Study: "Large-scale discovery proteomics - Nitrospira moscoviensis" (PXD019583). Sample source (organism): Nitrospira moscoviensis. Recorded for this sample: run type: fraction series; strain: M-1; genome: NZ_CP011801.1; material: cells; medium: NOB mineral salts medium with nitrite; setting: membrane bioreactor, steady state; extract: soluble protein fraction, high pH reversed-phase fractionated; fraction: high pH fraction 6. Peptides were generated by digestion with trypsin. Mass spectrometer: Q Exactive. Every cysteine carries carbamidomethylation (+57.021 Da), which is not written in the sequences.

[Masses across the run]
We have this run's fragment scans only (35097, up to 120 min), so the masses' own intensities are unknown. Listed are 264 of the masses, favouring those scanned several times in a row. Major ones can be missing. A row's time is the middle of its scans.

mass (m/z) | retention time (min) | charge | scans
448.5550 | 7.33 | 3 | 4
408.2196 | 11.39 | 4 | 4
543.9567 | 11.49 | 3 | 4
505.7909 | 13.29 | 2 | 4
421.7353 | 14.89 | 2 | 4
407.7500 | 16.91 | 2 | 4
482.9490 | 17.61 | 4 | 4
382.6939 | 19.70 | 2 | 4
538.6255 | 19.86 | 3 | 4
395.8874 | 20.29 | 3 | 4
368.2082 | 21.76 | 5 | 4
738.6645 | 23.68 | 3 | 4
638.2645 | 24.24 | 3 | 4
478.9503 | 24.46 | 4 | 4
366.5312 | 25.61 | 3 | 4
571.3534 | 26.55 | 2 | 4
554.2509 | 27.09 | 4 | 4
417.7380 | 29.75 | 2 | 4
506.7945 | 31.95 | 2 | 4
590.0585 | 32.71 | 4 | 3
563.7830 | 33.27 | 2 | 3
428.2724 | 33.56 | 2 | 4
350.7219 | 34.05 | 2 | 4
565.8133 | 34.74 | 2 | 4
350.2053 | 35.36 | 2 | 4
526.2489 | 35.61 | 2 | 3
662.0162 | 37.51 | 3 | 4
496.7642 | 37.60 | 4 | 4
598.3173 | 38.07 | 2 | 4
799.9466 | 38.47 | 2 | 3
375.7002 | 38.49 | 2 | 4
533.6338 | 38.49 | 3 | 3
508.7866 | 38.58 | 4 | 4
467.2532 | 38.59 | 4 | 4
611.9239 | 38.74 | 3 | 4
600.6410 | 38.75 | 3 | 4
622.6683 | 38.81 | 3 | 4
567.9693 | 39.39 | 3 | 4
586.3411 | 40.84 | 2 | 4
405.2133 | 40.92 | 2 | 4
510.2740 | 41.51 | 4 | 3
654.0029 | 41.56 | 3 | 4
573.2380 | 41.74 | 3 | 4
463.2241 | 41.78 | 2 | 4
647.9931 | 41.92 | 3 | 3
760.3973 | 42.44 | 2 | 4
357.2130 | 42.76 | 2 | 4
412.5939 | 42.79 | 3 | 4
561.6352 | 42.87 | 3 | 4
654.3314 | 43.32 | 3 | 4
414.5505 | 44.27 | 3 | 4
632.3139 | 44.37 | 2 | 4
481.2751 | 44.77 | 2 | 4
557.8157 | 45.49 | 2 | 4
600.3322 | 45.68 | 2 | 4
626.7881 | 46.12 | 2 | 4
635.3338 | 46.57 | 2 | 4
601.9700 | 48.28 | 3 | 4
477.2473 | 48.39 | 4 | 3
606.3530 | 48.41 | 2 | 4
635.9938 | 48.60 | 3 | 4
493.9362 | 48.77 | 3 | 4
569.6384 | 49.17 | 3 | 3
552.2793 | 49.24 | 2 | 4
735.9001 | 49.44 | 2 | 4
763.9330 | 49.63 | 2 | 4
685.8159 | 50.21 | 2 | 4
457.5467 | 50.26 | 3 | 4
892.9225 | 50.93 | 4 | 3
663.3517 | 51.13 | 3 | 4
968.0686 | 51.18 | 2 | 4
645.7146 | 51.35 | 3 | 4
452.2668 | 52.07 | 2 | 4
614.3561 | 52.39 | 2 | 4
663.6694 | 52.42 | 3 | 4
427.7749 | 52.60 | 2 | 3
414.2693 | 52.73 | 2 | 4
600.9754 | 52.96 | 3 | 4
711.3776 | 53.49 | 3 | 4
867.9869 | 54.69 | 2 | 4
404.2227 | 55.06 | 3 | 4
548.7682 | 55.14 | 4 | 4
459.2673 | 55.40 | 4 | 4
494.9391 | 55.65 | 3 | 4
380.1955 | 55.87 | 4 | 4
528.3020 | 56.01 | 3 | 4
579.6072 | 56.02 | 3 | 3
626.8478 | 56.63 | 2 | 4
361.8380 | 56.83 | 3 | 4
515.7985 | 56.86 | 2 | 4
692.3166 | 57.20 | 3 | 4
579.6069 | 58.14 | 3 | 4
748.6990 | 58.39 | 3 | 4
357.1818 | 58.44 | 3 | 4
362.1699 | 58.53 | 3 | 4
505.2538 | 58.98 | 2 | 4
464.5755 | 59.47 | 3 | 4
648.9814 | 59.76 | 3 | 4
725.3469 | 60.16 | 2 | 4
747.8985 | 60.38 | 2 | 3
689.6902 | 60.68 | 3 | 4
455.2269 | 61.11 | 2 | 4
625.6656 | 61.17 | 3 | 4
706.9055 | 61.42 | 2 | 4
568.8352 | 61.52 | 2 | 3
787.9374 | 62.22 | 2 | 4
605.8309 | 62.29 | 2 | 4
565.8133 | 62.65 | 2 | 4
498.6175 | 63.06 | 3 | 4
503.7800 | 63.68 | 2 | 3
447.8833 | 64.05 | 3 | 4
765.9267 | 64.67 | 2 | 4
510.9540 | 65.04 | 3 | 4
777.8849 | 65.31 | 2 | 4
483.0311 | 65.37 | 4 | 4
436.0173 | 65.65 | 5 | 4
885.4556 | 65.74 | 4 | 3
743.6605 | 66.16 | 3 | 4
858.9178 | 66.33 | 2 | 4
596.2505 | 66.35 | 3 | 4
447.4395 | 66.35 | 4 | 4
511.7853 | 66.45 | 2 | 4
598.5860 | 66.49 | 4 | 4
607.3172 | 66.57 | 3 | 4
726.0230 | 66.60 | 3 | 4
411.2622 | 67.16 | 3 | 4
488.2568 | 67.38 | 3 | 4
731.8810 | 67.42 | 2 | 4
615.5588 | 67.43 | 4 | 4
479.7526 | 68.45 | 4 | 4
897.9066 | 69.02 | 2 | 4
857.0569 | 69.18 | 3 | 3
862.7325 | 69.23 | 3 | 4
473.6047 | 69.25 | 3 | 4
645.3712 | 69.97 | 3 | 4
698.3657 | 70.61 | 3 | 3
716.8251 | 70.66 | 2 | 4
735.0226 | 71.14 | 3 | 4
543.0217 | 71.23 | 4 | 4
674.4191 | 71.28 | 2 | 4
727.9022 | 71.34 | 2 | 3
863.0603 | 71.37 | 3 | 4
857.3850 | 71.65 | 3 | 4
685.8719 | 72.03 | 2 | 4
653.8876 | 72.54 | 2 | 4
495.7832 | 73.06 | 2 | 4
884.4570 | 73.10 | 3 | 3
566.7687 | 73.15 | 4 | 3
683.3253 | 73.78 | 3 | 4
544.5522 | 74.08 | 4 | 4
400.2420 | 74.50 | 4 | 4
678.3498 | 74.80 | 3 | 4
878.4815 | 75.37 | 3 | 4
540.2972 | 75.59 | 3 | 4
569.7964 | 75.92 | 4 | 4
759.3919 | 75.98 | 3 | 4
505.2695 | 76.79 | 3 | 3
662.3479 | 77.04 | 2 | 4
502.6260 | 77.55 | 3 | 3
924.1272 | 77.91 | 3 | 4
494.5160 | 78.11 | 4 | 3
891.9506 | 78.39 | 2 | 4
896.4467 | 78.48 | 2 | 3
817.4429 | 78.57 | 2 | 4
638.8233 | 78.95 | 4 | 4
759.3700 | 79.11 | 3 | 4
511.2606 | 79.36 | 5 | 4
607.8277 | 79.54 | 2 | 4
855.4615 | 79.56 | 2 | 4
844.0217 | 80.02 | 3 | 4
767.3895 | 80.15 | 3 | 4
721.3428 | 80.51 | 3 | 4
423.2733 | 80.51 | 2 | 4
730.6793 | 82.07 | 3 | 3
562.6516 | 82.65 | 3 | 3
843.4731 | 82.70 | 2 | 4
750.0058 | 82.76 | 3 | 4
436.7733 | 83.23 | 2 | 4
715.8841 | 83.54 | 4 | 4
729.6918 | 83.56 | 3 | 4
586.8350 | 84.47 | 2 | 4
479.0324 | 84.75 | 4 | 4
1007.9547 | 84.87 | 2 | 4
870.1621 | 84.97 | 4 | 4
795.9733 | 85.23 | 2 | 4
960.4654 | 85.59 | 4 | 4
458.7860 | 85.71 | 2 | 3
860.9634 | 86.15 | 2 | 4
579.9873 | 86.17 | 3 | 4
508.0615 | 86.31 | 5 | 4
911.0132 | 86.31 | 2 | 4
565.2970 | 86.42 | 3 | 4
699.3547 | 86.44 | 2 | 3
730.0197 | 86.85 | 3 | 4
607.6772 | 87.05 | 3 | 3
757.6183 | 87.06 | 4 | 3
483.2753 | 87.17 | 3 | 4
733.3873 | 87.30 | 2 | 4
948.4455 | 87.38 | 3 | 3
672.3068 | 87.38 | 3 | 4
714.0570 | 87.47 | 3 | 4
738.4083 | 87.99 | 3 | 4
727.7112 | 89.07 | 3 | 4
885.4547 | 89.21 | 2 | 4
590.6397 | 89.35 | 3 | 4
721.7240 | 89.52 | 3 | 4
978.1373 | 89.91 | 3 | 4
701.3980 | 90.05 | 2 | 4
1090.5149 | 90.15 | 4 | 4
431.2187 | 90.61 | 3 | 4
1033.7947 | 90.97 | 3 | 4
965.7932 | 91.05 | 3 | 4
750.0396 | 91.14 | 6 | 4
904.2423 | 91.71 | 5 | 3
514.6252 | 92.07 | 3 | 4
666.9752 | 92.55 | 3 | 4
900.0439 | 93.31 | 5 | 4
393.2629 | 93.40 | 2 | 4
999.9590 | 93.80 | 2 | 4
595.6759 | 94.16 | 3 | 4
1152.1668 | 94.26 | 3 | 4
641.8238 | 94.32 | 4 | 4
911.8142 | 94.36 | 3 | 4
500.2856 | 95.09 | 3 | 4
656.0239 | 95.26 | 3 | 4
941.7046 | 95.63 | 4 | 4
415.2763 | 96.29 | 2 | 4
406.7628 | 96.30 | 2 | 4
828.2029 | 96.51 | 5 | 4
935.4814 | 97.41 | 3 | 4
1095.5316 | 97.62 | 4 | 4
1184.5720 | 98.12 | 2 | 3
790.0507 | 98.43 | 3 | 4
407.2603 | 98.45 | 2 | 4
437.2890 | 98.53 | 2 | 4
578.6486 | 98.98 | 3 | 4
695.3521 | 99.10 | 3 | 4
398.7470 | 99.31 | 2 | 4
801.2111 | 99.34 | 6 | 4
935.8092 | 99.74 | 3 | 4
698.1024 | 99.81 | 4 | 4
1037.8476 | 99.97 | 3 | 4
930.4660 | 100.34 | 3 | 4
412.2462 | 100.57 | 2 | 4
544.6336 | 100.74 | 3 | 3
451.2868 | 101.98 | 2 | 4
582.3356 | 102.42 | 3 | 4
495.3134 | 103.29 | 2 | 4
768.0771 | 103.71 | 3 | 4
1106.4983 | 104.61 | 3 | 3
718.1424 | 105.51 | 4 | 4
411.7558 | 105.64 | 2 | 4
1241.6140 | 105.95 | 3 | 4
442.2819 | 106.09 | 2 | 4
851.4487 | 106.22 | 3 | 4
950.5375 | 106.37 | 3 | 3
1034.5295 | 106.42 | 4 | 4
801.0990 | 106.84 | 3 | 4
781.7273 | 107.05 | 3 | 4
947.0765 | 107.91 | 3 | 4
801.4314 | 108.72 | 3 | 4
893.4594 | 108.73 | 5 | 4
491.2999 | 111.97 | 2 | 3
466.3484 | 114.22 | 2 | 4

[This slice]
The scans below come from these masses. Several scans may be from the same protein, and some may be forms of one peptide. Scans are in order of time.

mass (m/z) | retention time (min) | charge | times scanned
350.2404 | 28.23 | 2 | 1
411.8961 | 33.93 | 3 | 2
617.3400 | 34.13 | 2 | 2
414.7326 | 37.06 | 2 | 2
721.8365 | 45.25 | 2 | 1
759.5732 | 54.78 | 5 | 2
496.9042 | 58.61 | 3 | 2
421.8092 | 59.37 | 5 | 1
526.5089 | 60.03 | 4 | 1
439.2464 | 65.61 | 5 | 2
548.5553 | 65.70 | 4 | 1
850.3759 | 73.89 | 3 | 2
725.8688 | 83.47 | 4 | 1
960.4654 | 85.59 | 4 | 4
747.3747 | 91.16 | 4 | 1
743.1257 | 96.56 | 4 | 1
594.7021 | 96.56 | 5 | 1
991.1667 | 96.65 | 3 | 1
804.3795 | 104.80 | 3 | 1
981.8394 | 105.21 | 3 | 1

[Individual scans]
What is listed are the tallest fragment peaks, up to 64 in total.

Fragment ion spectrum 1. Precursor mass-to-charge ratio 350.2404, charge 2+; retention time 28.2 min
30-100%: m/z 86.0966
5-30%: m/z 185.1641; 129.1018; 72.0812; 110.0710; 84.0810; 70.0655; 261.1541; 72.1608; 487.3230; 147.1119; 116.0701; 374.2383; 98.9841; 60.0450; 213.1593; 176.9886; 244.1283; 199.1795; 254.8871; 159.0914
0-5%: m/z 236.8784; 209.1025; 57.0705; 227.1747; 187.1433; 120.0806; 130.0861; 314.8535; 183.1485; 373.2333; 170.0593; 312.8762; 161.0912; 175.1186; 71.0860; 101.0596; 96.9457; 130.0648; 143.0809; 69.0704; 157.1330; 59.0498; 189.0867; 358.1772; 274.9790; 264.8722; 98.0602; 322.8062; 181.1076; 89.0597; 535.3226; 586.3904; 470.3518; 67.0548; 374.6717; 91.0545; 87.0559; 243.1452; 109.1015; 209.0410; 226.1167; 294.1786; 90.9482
Possible sequences:
- LVAVLGK: medium
From: Uncharacterized protein (NITMOv2_1717, A0A0K2GBZ9), if the peptide is right
What each peak is: V immonium = 72.08; K-NH3 immonium = 84.08; L/I immonium = 86.10; y1-H2O = 129.10; y1-NH3 = 130.09; y1 = 147.11; a2 = 185.16; b2 = 213.16; y5 = 487.32; y6 = 586.39

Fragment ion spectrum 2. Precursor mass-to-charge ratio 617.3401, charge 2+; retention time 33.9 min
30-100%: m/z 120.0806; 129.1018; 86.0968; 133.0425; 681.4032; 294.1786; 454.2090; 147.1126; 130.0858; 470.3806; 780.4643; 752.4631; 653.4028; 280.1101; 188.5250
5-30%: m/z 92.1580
Possible sequences:
- LRQPSVVCFK: fairly high
From: TniQ domain-containing protein (NITMOv2_0117, A0A0K2G7H6)
What each peak is: L/I immonium = 86.10; F immonium = 120.08; y1-H2O = 129.10; y1-NH3 = 130.09; C(cam) immonium = 133.04; y1 = 147.11; y2 = 294.18; y3 = 454.21; a6 = 653.40; b6 = 681.40; b7 = 780.46

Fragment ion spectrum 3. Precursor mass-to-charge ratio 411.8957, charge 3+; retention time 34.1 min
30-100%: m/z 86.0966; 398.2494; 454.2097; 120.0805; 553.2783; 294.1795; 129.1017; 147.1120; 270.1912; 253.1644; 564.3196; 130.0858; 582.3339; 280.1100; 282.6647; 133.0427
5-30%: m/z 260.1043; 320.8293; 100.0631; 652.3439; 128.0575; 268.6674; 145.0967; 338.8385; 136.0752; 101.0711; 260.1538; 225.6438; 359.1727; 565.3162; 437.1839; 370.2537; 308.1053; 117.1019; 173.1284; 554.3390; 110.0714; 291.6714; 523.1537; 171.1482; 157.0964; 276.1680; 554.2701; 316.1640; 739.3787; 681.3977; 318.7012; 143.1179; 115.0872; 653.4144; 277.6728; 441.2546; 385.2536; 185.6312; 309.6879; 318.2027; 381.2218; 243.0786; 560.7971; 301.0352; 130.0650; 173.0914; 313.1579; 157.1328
The same neutral mass as scan 2, at another charge and at about the same time. Shared peaks include that scan's b6, y1, y2 and y3.
Possible sequences:
- LRQPSVVCFK: high
From: TniQ domain-containing protein (NITMOv2_0117, A0A0K2G7H6)
What each peak is: L/I immonium = 86.10; Q immonium = 101.07; F immonium = 120.08; y1-H2O = 129.10; y1-NH3 = 130.09; C(cam) immonium = 133.04; y1 = 147.11; b2-NH3 = 253.16; int(VC) = 260.10; b2 = 270.19; y2-H2O = 276.17; int(CF-CO) = 280.11; b5-H2O^2 = 282.66; b5^2 = 291.67; y2 = 294.18; int(CF) = 308.11; int(VVC) = 359.17; a3 = 370.25; b3-NH3 = 381.22; b3 = 398.25; y3-NH3 = 437.18; y3 = 454.21; y4 = 553.28; a5 = 554.34; y9^2 = 560.80; b5-H2O = 564.32; b5 = 582.33; y5 = 652.34; b6 = 681.40; y6 = 739.38

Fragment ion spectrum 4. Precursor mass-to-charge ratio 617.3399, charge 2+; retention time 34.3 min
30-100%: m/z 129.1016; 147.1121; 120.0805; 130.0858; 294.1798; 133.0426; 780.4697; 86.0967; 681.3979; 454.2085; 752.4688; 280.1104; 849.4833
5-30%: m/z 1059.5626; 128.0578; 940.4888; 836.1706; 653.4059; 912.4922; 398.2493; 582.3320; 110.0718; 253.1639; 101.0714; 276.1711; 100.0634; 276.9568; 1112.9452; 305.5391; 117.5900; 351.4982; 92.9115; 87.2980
Same neutral mass as scan 3, in a different charge state and at about the same time. The peaks in common include scan 3's b3, b5, b6, y1, y2 and y3.
Possible sequences:
- LRQPSVVCFK: high
From: TniQ domain-containing protein (NITMOv2_0117, A0A0K2G7H6)
What each peak is: L/I immonium = 86.10; Q immonium = 101.07; F immonium = 120.08; y1-H2O = 129.10; y1-NH3 = 130.09; C(cam) immonium = 133.04; y1 = 147.11; b2-NH3 = 253.16; y2-H2O = 276.17; y2 = 294.18; b3 = 398.25; y3 = 454.21; b5 = 582.33; a6 = 653.41; b6 = 681.40; a7 = 752.47; b7 = 780.47; b8 = 940.49

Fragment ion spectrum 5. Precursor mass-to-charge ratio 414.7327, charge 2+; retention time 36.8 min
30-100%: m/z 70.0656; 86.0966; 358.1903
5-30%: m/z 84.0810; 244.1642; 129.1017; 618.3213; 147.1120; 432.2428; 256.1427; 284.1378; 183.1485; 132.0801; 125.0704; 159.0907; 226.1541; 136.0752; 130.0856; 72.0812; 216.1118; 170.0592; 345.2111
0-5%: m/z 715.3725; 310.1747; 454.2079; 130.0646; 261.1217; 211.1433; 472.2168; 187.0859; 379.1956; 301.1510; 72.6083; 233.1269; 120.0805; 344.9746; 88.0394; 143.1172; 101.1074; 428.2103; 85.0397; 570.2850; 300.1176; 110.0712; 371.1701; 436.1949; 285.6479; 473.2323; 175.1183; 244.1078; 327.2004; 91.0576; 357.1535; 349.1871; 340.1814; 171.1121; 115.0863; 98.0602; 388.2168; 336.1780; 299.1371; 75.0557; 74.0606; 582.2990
Possible sequences:
- LPWSTPK: high
From: TniQ domain-containing protein (NITMOv2_0117, A0A0K2G7H6)
What each peak is: P immonium = 70.07; T immonium = 74.06; K-NH3 immonium = 84.08; L/I immonium = 86.10; K immonium = 101.11; y1-H2O = 129.10; y1-NH3 = 130.09; y1 = 147.11; W immonium = 159.09; a2 = 183.15; b2 = 211.14; y2-H2O = 226.15; y2 = 244.16; int(PW-CO) = 256.14; int(PW) = 284.14; y5-NH3^2 = 301.15; y3-H2O = 327.20; y3 = 345.21; y6-H2O^2 = 349.19; y6^2 = 358.19; int(PWS) = 371.17; y4 = 432.24; int(PWST) = 472.22; y5 = 618.32; y6 = 715.37

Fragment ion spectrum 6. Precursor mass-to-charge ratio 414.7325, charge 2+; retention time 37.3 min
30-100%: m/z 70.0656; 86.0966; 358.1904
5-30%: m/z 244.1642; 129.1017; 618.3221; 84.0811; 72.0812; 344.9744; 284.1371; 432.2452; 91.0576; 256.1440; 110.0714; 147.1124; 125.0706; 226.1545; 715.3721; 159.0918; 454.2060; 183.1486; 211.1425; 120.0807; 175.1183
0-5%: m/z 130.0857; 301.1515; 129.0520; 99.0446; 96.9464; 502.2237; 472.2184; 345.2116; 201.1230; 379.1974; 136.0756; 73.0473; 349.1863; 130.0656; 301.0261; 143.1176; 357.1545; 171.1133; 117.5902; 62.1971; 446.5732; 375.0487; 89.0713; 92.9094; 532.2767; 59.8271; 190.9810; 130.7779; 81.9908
Same precursor as scan 5 and at about the same time. Recurring here: that scan's b2, y1, y2, y3, y4, y5, y6 and y6^2.
Possible sequences:
- LPWSTPK: high
From: TniQ domain-containing protein (NITMOv2_0117, A0A0K2G7H6)
What each peak is: P immonium = 70.07; K-NH3 immonium = 84.08; L/I immonium = 86.10; y1-H2O = 129.10; y1-NH3 = 130.09; y1 = 147.11; W immonium = 159.09; a2 = 183.15; b2 = 211.14; y2-H2O = 226.15; y2 = 244.16; int(PW-CO) = 256.14; int(PW) = 284.14; y5-NH3^2 = 301.15; y3 = 345.21; y6-H2O^2 = 349.19; y6^2 = 358.19; y4 = 432.25; int(PWST) = 472.22; y5 = 618.32; y6 = 715.37

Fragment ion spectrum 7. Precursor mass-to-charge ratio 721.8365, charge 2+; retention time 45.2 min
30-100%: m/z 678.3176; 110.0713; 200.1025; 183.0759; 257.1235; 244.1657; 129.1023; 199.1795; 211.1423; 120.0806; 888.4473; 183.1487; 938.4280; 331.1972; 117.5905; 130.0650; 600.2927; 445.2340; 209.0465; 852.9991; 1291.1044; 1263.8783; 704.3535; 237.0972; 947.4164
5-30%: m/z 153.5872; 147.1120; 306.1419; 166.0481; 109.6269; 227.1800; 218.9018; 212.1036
Possible sequences:
- AQGFTTGFACASPK: fairly high
From: Glycosyltransferase 2-like domain-containing protein (NITMOv2_3494, A0A0K2GG15)
What each peak is: F immonium = 120.08; y1-H2O = 129.10; y1 = 147.11; b2-NH3 = 183.08; b2 = 200.10; y2 = 244.17; b3 = 257.12; int(GFT) = 306.14; y3 = 331.20; y9 = 938.43

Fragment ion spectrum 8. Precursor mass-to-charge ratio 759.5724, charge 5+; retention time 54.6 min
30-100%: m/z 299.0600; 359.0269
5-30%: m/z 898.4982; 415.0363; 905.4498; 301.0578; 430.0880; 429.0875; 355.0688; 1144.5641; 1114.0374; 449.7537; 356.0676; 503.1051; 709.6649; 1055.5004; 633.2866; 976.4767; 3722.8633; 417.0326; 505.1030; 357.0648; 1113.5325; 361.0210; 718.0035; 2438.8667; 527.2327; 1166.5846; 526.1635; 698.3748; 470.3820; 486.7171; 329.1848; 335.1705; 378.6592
Possible sequences: unidentified

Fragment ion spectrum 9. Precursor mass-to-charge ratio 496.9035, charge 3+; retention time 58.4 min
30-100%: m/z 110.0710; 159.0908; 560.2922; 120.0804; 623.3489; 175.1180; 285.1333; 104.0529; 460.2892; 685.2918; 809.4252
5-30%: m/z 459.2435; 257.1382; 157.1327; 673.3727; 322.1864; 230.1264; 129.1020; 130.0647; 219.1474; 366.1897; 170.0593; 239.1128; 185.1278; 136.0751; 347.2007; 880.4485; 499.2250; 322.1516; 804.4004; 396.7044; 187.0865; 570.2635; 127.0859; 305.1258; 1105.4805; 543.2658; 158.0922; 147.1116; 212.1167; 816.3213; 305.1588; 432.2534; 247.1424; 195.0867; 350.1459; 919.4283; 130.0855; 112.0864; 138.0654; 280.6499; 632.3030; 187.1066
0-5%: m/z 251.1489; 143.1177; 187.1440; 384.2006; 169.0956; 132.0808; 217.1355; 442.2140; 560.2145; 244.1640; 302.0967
Possible sequences:
- HFVDADMLTHFR: high
From: TniQ domain-containing protein (NITMOv2_0117, A0A0K2G7H6)
What each peak is: M immonium = 104.05; H immonium = 110.07; R-NH3 immonium = 112.09; F immonium = 120.08; y1-NH3 = 158.09; y1 = 175.12; int(FV-CO) = 219.15; y3^2 = 230.13; int(TH) = 239.11; int(FV) = 247.14; a2 = 257.14; y4^2 = 280.65; b2 = 285.13; int(DAD) = 302.10; y2-NH3 = 305.16; y2 = 322.19; b3-H2O = 366.19; b3 = 384.20; y3-NH3 = 442.21; y3 = 459.24; b4 = 499.23; y4-NH3 = 543.27; y4 = 560.29; b5 = 570.26; y5 = 673.37; b6 = 685.29; b7 = 816.32; y7 = 919.43

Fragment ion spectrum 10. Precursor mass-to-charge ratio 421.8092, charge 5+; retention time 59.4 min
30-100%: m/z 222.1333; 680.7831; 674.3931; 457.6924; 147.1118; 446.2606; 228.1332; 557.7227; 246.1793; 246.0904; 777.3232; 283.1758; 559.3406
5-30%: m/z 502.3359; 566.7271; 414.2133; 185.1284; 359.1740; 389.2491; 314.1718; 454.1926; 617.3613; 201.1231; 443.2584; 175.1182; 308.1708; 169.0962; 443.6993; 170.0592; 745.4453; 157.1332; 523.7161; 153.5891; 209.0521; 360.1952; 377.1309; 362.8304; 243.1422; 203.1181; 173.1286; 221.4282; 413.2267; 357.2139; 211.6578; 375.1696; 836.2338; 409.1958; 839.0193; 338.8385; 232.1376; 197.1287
Possible sequences:
- RHDCAHHMSLDAILAEVK isolated at M+2: high
From: TniQ domain-containing protein (NITMOv2_0117, A0A0K2G7H6)
What each peak is: y1 = 147.11; y2 = 246.18; int(LAE) = 314.17; y3-H2O = 357.21; b3 = 409.20; y4 = 446.26; b11^3 = 454.19; b7^2 = 457.69; b9-H2O^2 = 557.72; y5 = 559.34; b9^2 = 566.73; b11^2 = 680.78; b6 = 777.32

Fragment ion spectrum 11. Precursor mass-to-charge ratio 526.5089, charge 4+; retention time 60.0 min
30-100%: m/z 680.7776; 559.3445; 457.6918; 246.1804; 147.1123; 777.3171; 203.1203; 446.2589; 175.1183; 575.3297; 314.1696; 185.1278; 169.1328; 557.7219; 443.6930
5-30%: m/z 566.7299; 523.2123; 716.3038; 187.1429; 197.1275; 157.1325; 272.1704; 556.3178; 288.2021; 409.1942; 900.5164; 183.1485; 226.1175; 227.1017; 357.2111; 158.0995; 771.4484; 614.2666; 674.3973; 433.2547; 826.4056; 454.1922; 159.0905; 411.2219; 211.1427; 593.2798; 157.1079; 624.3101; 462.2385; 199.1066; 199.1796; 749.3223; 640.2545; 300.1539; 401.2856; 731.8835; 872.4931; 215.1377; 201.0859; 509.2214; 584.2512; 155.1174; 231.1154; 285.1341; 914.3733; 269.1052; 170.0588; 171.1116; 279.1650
Possible sequences:
- RHDCAHHMSLDAILAEVK: high
From: TniQ domain-containing protein (NITMOv2_0117, A0A0K2G7H6)
What each peak is: y1 = 147.11; int(AI-CO) = 157.13; int(AI) = 185.13; int(AE) = 201.09; y2 = 246.18; int(HM) = 269.11; int(LDA) = 300.15; int(LAE) = 314.17; y3-H2O = 357.21; b3 = 409.19; y4 = 446.26; b11^3 = 454.19; b7^2 = 457.69; b8^2 = 523.21; b9-H2O^2 = 557.72; y5 = 559.34; b9^2 = 566.73; b10-H2O^2 = 614.27; b5 = 640.25; b11^2 = 680.78; b12^2 = 716.30; a6 = 749.32; b6 = 777.32; b7 = 914.37

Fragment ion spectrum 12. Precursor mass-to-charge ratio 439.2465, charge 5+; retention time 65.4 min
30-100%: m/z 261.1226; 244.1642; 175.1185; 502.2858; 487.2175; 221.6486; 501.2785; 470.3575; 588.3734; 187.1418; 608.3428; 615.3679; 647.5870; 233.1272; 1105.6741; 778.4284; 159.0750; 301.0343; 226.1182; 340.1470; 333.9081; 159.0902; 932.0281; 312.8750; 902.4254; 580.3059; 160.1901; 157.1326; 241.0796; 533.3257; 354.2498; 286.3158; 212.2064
Possible sequences:
- SAEQAVQEVALTLVDKHKPK isolated at M+1: low
From: TniQ domain-containing protein (NITMOv2_0117, A0A0K2G7H6), if the peptide is right
What each peak is: b2 = 159.08; y2 = 244.16; y3-H2O = 354.25; b5 = 487.22; y9^2 = 533.33

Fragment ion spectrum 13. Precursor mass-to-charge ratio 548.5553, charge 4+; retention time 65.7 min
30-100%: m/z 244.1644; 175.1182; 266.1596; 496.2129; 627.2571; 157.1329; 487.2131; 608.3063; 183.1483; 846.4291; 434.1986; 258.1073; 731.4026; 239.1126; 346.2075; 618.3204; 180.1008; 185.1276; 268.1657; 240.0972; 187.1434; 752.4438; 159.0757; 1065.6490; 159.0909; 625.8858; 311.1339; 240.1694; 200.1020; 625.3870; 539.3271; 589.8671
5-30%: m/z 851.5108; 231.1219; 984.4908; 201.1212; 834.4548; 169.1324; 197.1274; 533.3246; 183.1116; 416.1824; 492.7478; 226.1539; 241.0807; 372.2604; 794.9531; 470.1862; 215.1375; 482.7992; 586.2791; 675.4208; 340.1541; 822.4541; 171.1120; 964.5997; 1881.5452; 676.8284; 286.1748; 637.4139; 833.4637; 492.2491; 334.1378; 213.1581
Possible sequences:
- SAEQAVQEVALTLVDKHKPK: high
From: TniQ domain-containing protein (NITMOv2_0117, A0A0K2G7H6)
What each peak is: b2 = 159.08; y2-H2O = 226.15; y2 = 244.16; int(ALT-H2O) = 268.17; int(ALT) = 286.17; y3 = 372.26; b4 = 416.18; b5-NH3 = 470.19; y8^2 = 482.80; b5 = 487.21; y9^2 = 533.32; b6 = 586.28; y10^2 = 589.87; y11^2 = 625.39; y11^2 isotope = 625.89; y5 = 637.41; y6 = 752.44; y14-NH3^2 = 794.95; y7 = 851.51; y8 = 964.60; y9 = 1065.65
Probably mixed in: THEAGMPIGFYHDLALGSDR (4+, m/z 547.51): y1 = 175.12; b2 = 239.11; y4 = 434.20; b5 = 496.21; y6 = 618.32; b6 = 627.26; y7 = 731.40; y8 = 846.43

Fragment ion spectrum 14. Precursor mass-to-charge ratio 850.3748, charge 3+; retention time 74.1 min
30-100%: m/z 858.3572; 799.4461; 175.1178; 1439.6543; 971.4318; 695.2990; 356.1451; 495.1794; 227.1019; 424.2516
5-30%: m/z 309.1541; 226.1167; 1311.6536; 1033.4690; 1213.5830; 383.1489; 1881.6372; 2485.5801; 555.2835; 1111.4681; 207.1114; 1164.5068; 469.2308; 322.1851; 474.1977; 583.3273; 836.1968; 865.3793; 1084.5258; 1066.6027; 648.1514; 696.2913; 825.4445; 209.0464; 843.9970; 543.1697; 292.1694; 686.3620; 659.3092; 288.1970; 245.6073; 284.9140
Possible sequences:
- MNHCLPHGYPEELLYSICCR: high
From: TniQ domain-containing protein (NITMOv2_0117, A0A0K2G7H6)
What each peak is: y1 = 175.12; int(PEE) = 356.15; b3 = 383.15; int(PEEL) = 469.23; b8^2 = 474.20; y3 = 495.18; b4 = 543.17; y5 = 695.30; y6 = 858.36; y7 = 971.43; y8 = 1084.53; y9 = 1213.58; y11 = 1439.65
Probably mixed in: MVRPTTIPQTLDELQIEHAISR (3+, m/z 850.12): y5 = 583.33; b6 = 686.36; b7 = 799.45; y9 = 1066.60

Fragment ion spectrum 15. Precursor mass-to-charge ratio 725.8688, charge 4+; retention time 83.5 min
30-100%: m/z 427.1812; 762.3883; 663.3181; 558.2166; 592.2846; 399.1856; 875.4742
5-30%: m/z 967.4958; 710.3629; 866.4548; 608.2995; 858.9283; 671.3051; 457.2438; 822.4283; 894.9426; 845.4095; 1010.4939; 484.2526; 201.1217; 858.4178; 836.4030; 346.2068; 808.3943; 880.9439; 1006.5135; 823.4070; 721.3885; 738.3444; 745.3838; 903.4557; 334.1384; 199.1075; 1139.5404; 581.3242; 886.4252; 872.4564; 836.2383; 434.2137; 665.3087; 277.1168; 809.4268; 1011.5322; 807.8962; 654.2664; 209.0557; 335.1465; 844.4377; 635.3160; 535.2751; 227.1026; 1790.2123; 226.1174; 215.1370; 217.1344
Possible sequences: unknown

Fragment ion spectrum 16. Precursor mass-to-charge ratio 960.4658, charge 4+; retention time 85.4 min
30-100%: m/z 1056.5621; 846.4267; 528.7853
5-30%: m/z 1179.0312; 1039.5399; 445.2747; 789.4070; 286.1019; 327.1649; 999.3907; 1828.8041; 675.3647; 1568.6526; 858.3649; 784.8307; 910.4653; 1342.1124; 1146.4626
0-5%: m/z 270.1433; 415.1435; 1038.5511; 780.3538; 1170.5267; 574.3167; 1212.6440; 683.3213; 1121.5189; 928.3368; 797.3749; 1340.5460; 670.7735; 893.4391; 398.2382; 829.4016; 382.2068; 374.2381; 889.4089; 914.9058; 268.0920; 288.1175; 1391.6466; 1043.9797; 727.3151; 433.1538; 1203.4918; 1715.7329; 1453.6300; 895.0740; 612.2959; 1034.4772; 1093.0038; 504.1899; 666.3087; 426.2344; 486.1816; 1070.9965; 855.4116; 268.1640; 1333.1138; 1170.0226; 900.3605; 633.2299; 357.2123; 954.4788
Possible sequences:
- DTSEAETGHAFGHLDFLKEVGDPATGVPIGNTEANLK isolated at M+1: fairly high
From: Rubrerythrin (rbr, A0A0K2GJA4)
What each peak is: int(PIG) = 268.16; int(PAT) = 270.14; b3-H2O = 286.10; int(SEA) = 288.12; int(PATG) = 327.16; y3-NH3 = 357.21; y3 = 374.24; int(PIGN) = 382.21; b4-H2O = 415.14; int(PATGV) = 426.23; b4 = 433.15; y4 = 445.27; b5-H2O = 486.18; b5 = 504.19; y10^2 = 528.79; y5 = 574.32; int(PIGNTE) = 612.30; b6 = 633.23; b13^2 = 670.77; y6 = 675.36; b14^2 = 727.32; b15^2 = 784.83; y7 = 789.41; y8-NH3 = 829.40; y8 = 846.43; b16^2 = 858.36; b26^3 = 895.07; b17^2 = 914.91; b10 = 999.39; b19-H2O^2 = 1034.48; y10-H2O = 1038.55; y10-NH3 = 1039.54; y10 = 1056.56; b20^2 = 1093.00; b21^2 = 1121.52; b11 = 1146.46; b22-H2O^2 = 1170.02; b22-NH3^2 = 1170.53; b22^2 = 1179.03; b12 = 1203.49; y12 = 1212.64; b26-H2O^2 = 1333.11; b13 = 1340.55; b26^2 = 1342.11; b27^2 = 1391.65; b14 = 1453.63; b15 = 1568.65; b16 = 1715.73; b17 = 1828.80

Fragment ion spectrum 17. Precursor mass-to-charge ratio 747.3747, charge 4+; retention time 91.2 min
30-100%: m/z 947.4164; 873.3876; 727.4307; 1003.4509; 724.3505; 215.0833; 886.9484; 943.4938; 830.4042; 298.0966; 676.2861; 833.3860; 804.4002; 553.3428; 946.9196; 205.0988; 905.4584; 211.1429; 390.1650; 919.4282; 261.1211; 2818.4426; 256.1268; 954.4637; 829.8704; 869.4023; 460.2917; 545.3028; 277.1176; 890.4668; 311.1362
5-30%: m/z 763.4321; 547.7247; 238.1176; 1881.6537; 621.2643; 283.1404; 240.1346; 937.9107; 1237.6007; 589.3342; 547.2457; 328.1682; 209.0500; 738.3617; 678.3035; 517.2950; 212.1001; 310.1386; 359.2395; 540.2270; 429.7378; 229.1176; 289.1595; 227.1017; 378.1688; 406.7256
Possible sequences:
- CHELALLADELLHTHGSDVM(+15.99)PLEQLK isolated at M+1: low
From: TniQ domain-containing protein (NITMOv2_0117, A0A0K2G7H6), if the peptide is right
What each peak is: b2 = 298.10; y4 = 517.30; b4 = 540.23; b6 = 724.35; y6 = 727.43; y14^2 = 804.40; b8-H2O = 890.47

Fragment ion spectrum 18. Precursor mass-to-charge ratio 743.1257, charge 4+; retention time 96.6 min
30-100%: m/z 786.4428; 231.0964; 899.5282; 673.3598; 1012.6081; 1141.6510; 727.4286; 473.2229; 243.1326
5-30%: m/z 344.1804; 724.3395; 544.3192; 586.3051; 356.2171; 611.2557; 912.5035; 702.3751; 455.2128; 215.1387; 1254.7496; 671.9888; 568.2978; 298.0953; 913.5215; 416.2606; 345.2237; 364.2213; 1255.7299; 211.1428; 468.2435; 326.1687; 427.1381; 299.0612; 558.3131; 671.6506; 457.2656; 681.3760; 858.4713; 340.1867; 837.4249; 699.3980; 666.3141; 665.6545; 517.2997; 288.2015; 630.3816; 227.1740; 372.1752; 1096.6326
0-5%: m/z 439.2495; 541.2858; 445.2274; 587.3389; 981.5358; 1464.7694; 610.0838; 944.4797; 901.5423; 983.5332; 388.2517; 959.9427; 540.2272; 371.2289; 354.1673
Possible sequences:
- CHELALLADELLHTHGSDVMPLEQLK: fairly high
From: TniQ domain-containing protein (NITMOv2_0117, A0A0K2G7H6)
What each peak is: b2 = 298.10; y6^2 = 364.22; y3-NH3 = 371.23; y3 = 388.25; b3 = 427.14; y4 = 517.30; b4 = 540.23; b5 = 611.26; y5 = 630.38; b18^3 = 671.65; b18^3 isotope = 671.99; b6 = 724.34; y6 = 727.43; b7 = 837.42; y7 = 858.47

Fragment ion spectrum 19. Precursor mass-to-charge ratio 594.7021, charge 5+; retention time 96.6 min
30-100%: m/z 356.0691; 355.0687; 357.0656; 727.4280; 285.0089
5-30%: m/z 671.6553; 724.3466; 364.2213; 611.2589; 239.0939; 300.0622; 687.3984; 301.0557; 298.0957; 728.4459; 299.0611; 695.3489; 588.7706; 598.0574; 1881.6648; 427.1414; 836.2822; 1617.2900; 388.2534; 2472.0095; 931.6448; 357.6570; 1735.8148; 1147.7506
Same neutral mass as scan 18, at another charge and at about the same time. Shared peaks include scan 18's b2, b3, b5, b6, b18^3, y3, y6 and y6^2.
Possible sequences:
- CHELALLADELLHTHGSDVMPLEQLK: fairly high
From: TniQ domain-containing protein (NITMOv2_0117, A0A0K2G7H6)
What each peak is: b2 = 298.10; y6^2 = 364.22; y3 = 388.25; b3 = 427.14; b5 = 611.26; b18^3 = 671.66; b6 = 724.35; y6 = 727.43

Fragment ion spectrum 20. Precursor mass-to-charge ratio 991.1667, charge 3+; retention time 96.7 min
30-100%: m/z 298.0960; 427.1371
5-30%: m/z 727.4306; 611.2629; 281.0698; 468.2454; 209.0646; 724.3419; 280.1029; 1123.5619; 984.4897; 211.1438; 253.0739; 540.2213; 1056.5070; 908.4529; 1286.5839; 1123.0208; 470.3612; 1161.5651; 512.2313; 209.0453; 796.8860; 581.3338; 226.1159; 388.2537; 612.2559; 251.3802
Possible sequences:
- CHELALLADELLHTHGSDVMPLEQLK isolated at M+2: fairly high
From: TniQ domain-containing protein (NITMOv2_0117, A0A0K2G7H6)
What each peak is: int(PL) = 211.14; b2 = 298.10; y3 = 388.25; b3 = 427.14; int(PLEQ) = 468.25; b4 = 540.22; b5 = 611.26; b6 = 724.34; y6 = 727.43; b8 = 908.45; precursor-H2O^3 = 984.49; b19^2 = 1056.51

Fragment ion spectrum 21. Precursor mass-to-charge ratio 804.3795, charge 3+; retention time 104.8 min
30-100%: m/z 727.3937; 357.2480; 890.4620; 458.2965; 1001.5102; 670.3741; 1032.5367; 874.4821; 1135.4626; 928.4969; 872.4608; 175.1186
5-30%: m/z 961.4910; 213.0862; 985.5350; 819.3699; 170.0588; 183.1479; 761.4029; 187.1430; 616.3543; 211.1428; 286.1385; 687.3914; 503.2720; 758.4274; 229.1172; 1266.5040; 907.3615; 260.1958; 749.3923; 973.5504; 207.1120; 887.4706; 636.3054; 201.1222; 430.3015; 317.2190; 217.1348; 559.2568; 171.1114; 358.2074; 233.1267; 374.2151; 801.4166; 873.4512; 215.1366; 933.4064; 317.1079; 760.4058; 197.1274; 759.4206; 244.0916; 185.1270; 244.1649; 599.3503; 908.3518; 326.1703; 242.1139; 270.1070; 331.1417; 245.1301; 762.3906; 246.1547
Possible sequences:
- SDNPYCGLLDMLAAYGPDTPLK: high
From: TniQ domain-containing protein (NITMOv2_0117, A0A0K2G7H6)
What each peak is: y2 = 260.20; int(GPD) = 270.11; b3 = 317.11; int(CGL) = 331.14; y3 = 357.25; y4 = 458.30; y6 = 670.37; y7 = 727.39; y8-H2O = 872.46; y8 = 890.46; b8 = 907.36; y9 = 961.49; y10 = 1032.54; b10 = 1135.46; b11 = 1266.50

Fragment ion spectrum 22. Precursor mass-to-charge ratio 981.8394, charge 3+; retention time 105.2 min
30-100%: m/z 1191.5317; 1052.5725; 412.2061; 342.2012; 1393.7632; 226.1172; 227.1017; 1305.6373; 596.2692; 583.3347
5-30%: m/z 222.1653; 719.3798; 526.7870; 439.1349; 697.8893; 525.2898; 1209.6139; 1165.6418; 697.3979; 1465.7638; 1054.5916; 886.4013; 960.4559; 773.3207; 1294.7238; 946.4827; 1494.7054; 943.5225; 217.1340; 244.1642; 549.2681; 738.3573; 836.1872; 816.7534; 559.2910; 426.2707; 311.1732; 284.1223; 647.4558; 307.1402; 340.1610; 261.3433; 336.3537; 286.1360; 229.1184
Possible sequences:
- ALASERPDLVILDLMLPEMDGLELCK isolated at M+2: fairly high
From: Alkaline phosphatase synthesis transcriptional regulatory protein PhoP (phoP, A0A0K2GJF5)
What each peak is: int(PE) = 227.10; int(DL) = 229.12; int(DGL) = 286.14; y2 = 307.14; int(ILD) = 342.20; b8-NH3^2 = 412.21; b10^2 = 526.79; y4 = 549.27; b11^2 = 583.33; y10^2 = 596.27; b13^2 = 697.40; y6 = 719.38; b10 = 1052.57; b11 = 1165.64; y10 = 1191.53; b13 = 1393.76

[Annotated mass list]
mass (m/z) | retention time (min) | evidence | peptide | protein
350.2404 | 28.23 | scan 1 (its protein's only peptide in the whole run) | LVAVLGK (uncertain) | Uncharacterized protein (A0A0K2GBZ9), if the peptide is right (rests on one peptide)
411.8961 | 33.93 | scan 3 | LRQPSVVCFK | TniQ domain-containing protein (A0A0K2G7H6)
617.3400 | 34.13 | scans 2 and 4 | LRQPSVVCFK | TniQ domain-containing protein (A0A0K2G7H6)
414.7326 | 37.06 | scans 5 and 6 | LPWSTPK | TniQ domain-containing protein (A0A0K2G7H6)
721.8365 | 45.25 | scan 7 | AQGFTTGFACASPK | Glycosyltransferase 2-like domain-containing protein (A0A0K2GG15)
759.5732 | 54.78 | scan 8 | no label | -
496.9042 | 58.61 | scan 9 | HFVDADMLTHFR | TniQ domain-containing protein (A0A0K2G7H6)
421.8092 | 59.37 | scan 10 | RHDCAHHMSLDAILAEVK isolated at M+2 | TniQ domain-containing protein (A0A0K2G7H6)
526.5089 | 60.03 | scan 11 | RHDCAHHMSLDAILAEVK | TniQ domain-containing protein (A0A0K2G7H6)
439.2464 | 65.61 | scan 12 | SAEQAVQEVALTLVDKHKPK isolated at M+1 (uncertain) | TniQ domain-containing protein (A0A0K2G7H6), if the peptide is right
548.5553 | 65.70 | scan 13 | SAEQAVQEVALTLVDKHKPK | TniQ domain-containing protein (A0A0K2G7H6)
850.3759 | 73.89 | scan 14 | MNHCLPHGYPEELLYSICCR | TniQ domain-containing protein (A0A0K2G7H6)
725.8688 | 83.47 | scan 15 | no label | -
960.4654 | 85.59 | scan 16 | DTSEAETGHAFGHLDFLKEVGDPATGVPIGNTEANLK isolated at M+1 | rbr
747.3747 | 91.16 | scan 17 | CHELALLADELLHTHGSDVM(+15.99)PLEQLK isolated at M+1 (uncertain) | TniQ domain-containing protein (A0A0K2G7H6), if the peptide is right
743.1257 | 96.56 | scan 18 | CHELALLADELLHTHGSDVMPLEQLK | TniQ domain-containing protein (A0A0K2G7H6)
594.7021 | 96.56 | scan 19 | CHELALLADELLHTHGSDVMPLEQLK | TniQ domain-containing protein (A0A0K2G7H6)
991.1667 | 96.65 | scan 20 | CHELALLADELLHTHGSDVMPLEQLK isolated at M+2 | TniQ domain-containing protein (A0A0K2G7H6)
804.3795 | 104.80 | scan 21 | SDNPYCGLLDMLAAYGPDTPLK | TniQ domain-containing protein (A0A0K2G7H6)
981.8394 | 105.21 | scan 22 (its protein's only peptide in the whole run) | ALASERPDLVILDLMLPEMDGLELCK isolated at M+2 | phoP (rests on one peptide)

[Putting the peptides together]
- Scans 2, 3, 4, 5, 6, 9, 10, 11, 13, 14, 18, 19, 20 and 21: 8 peptides of TniQ domain-containing protein (NITMOv2_0117, A0A0K2G7H6). These scans cover residues 6-25, 30-39, 87-98, 183-202, 206-231, 244-250, 269-290 and 332-349 of its 378 residues. Scans 12 and 17 may belong here too.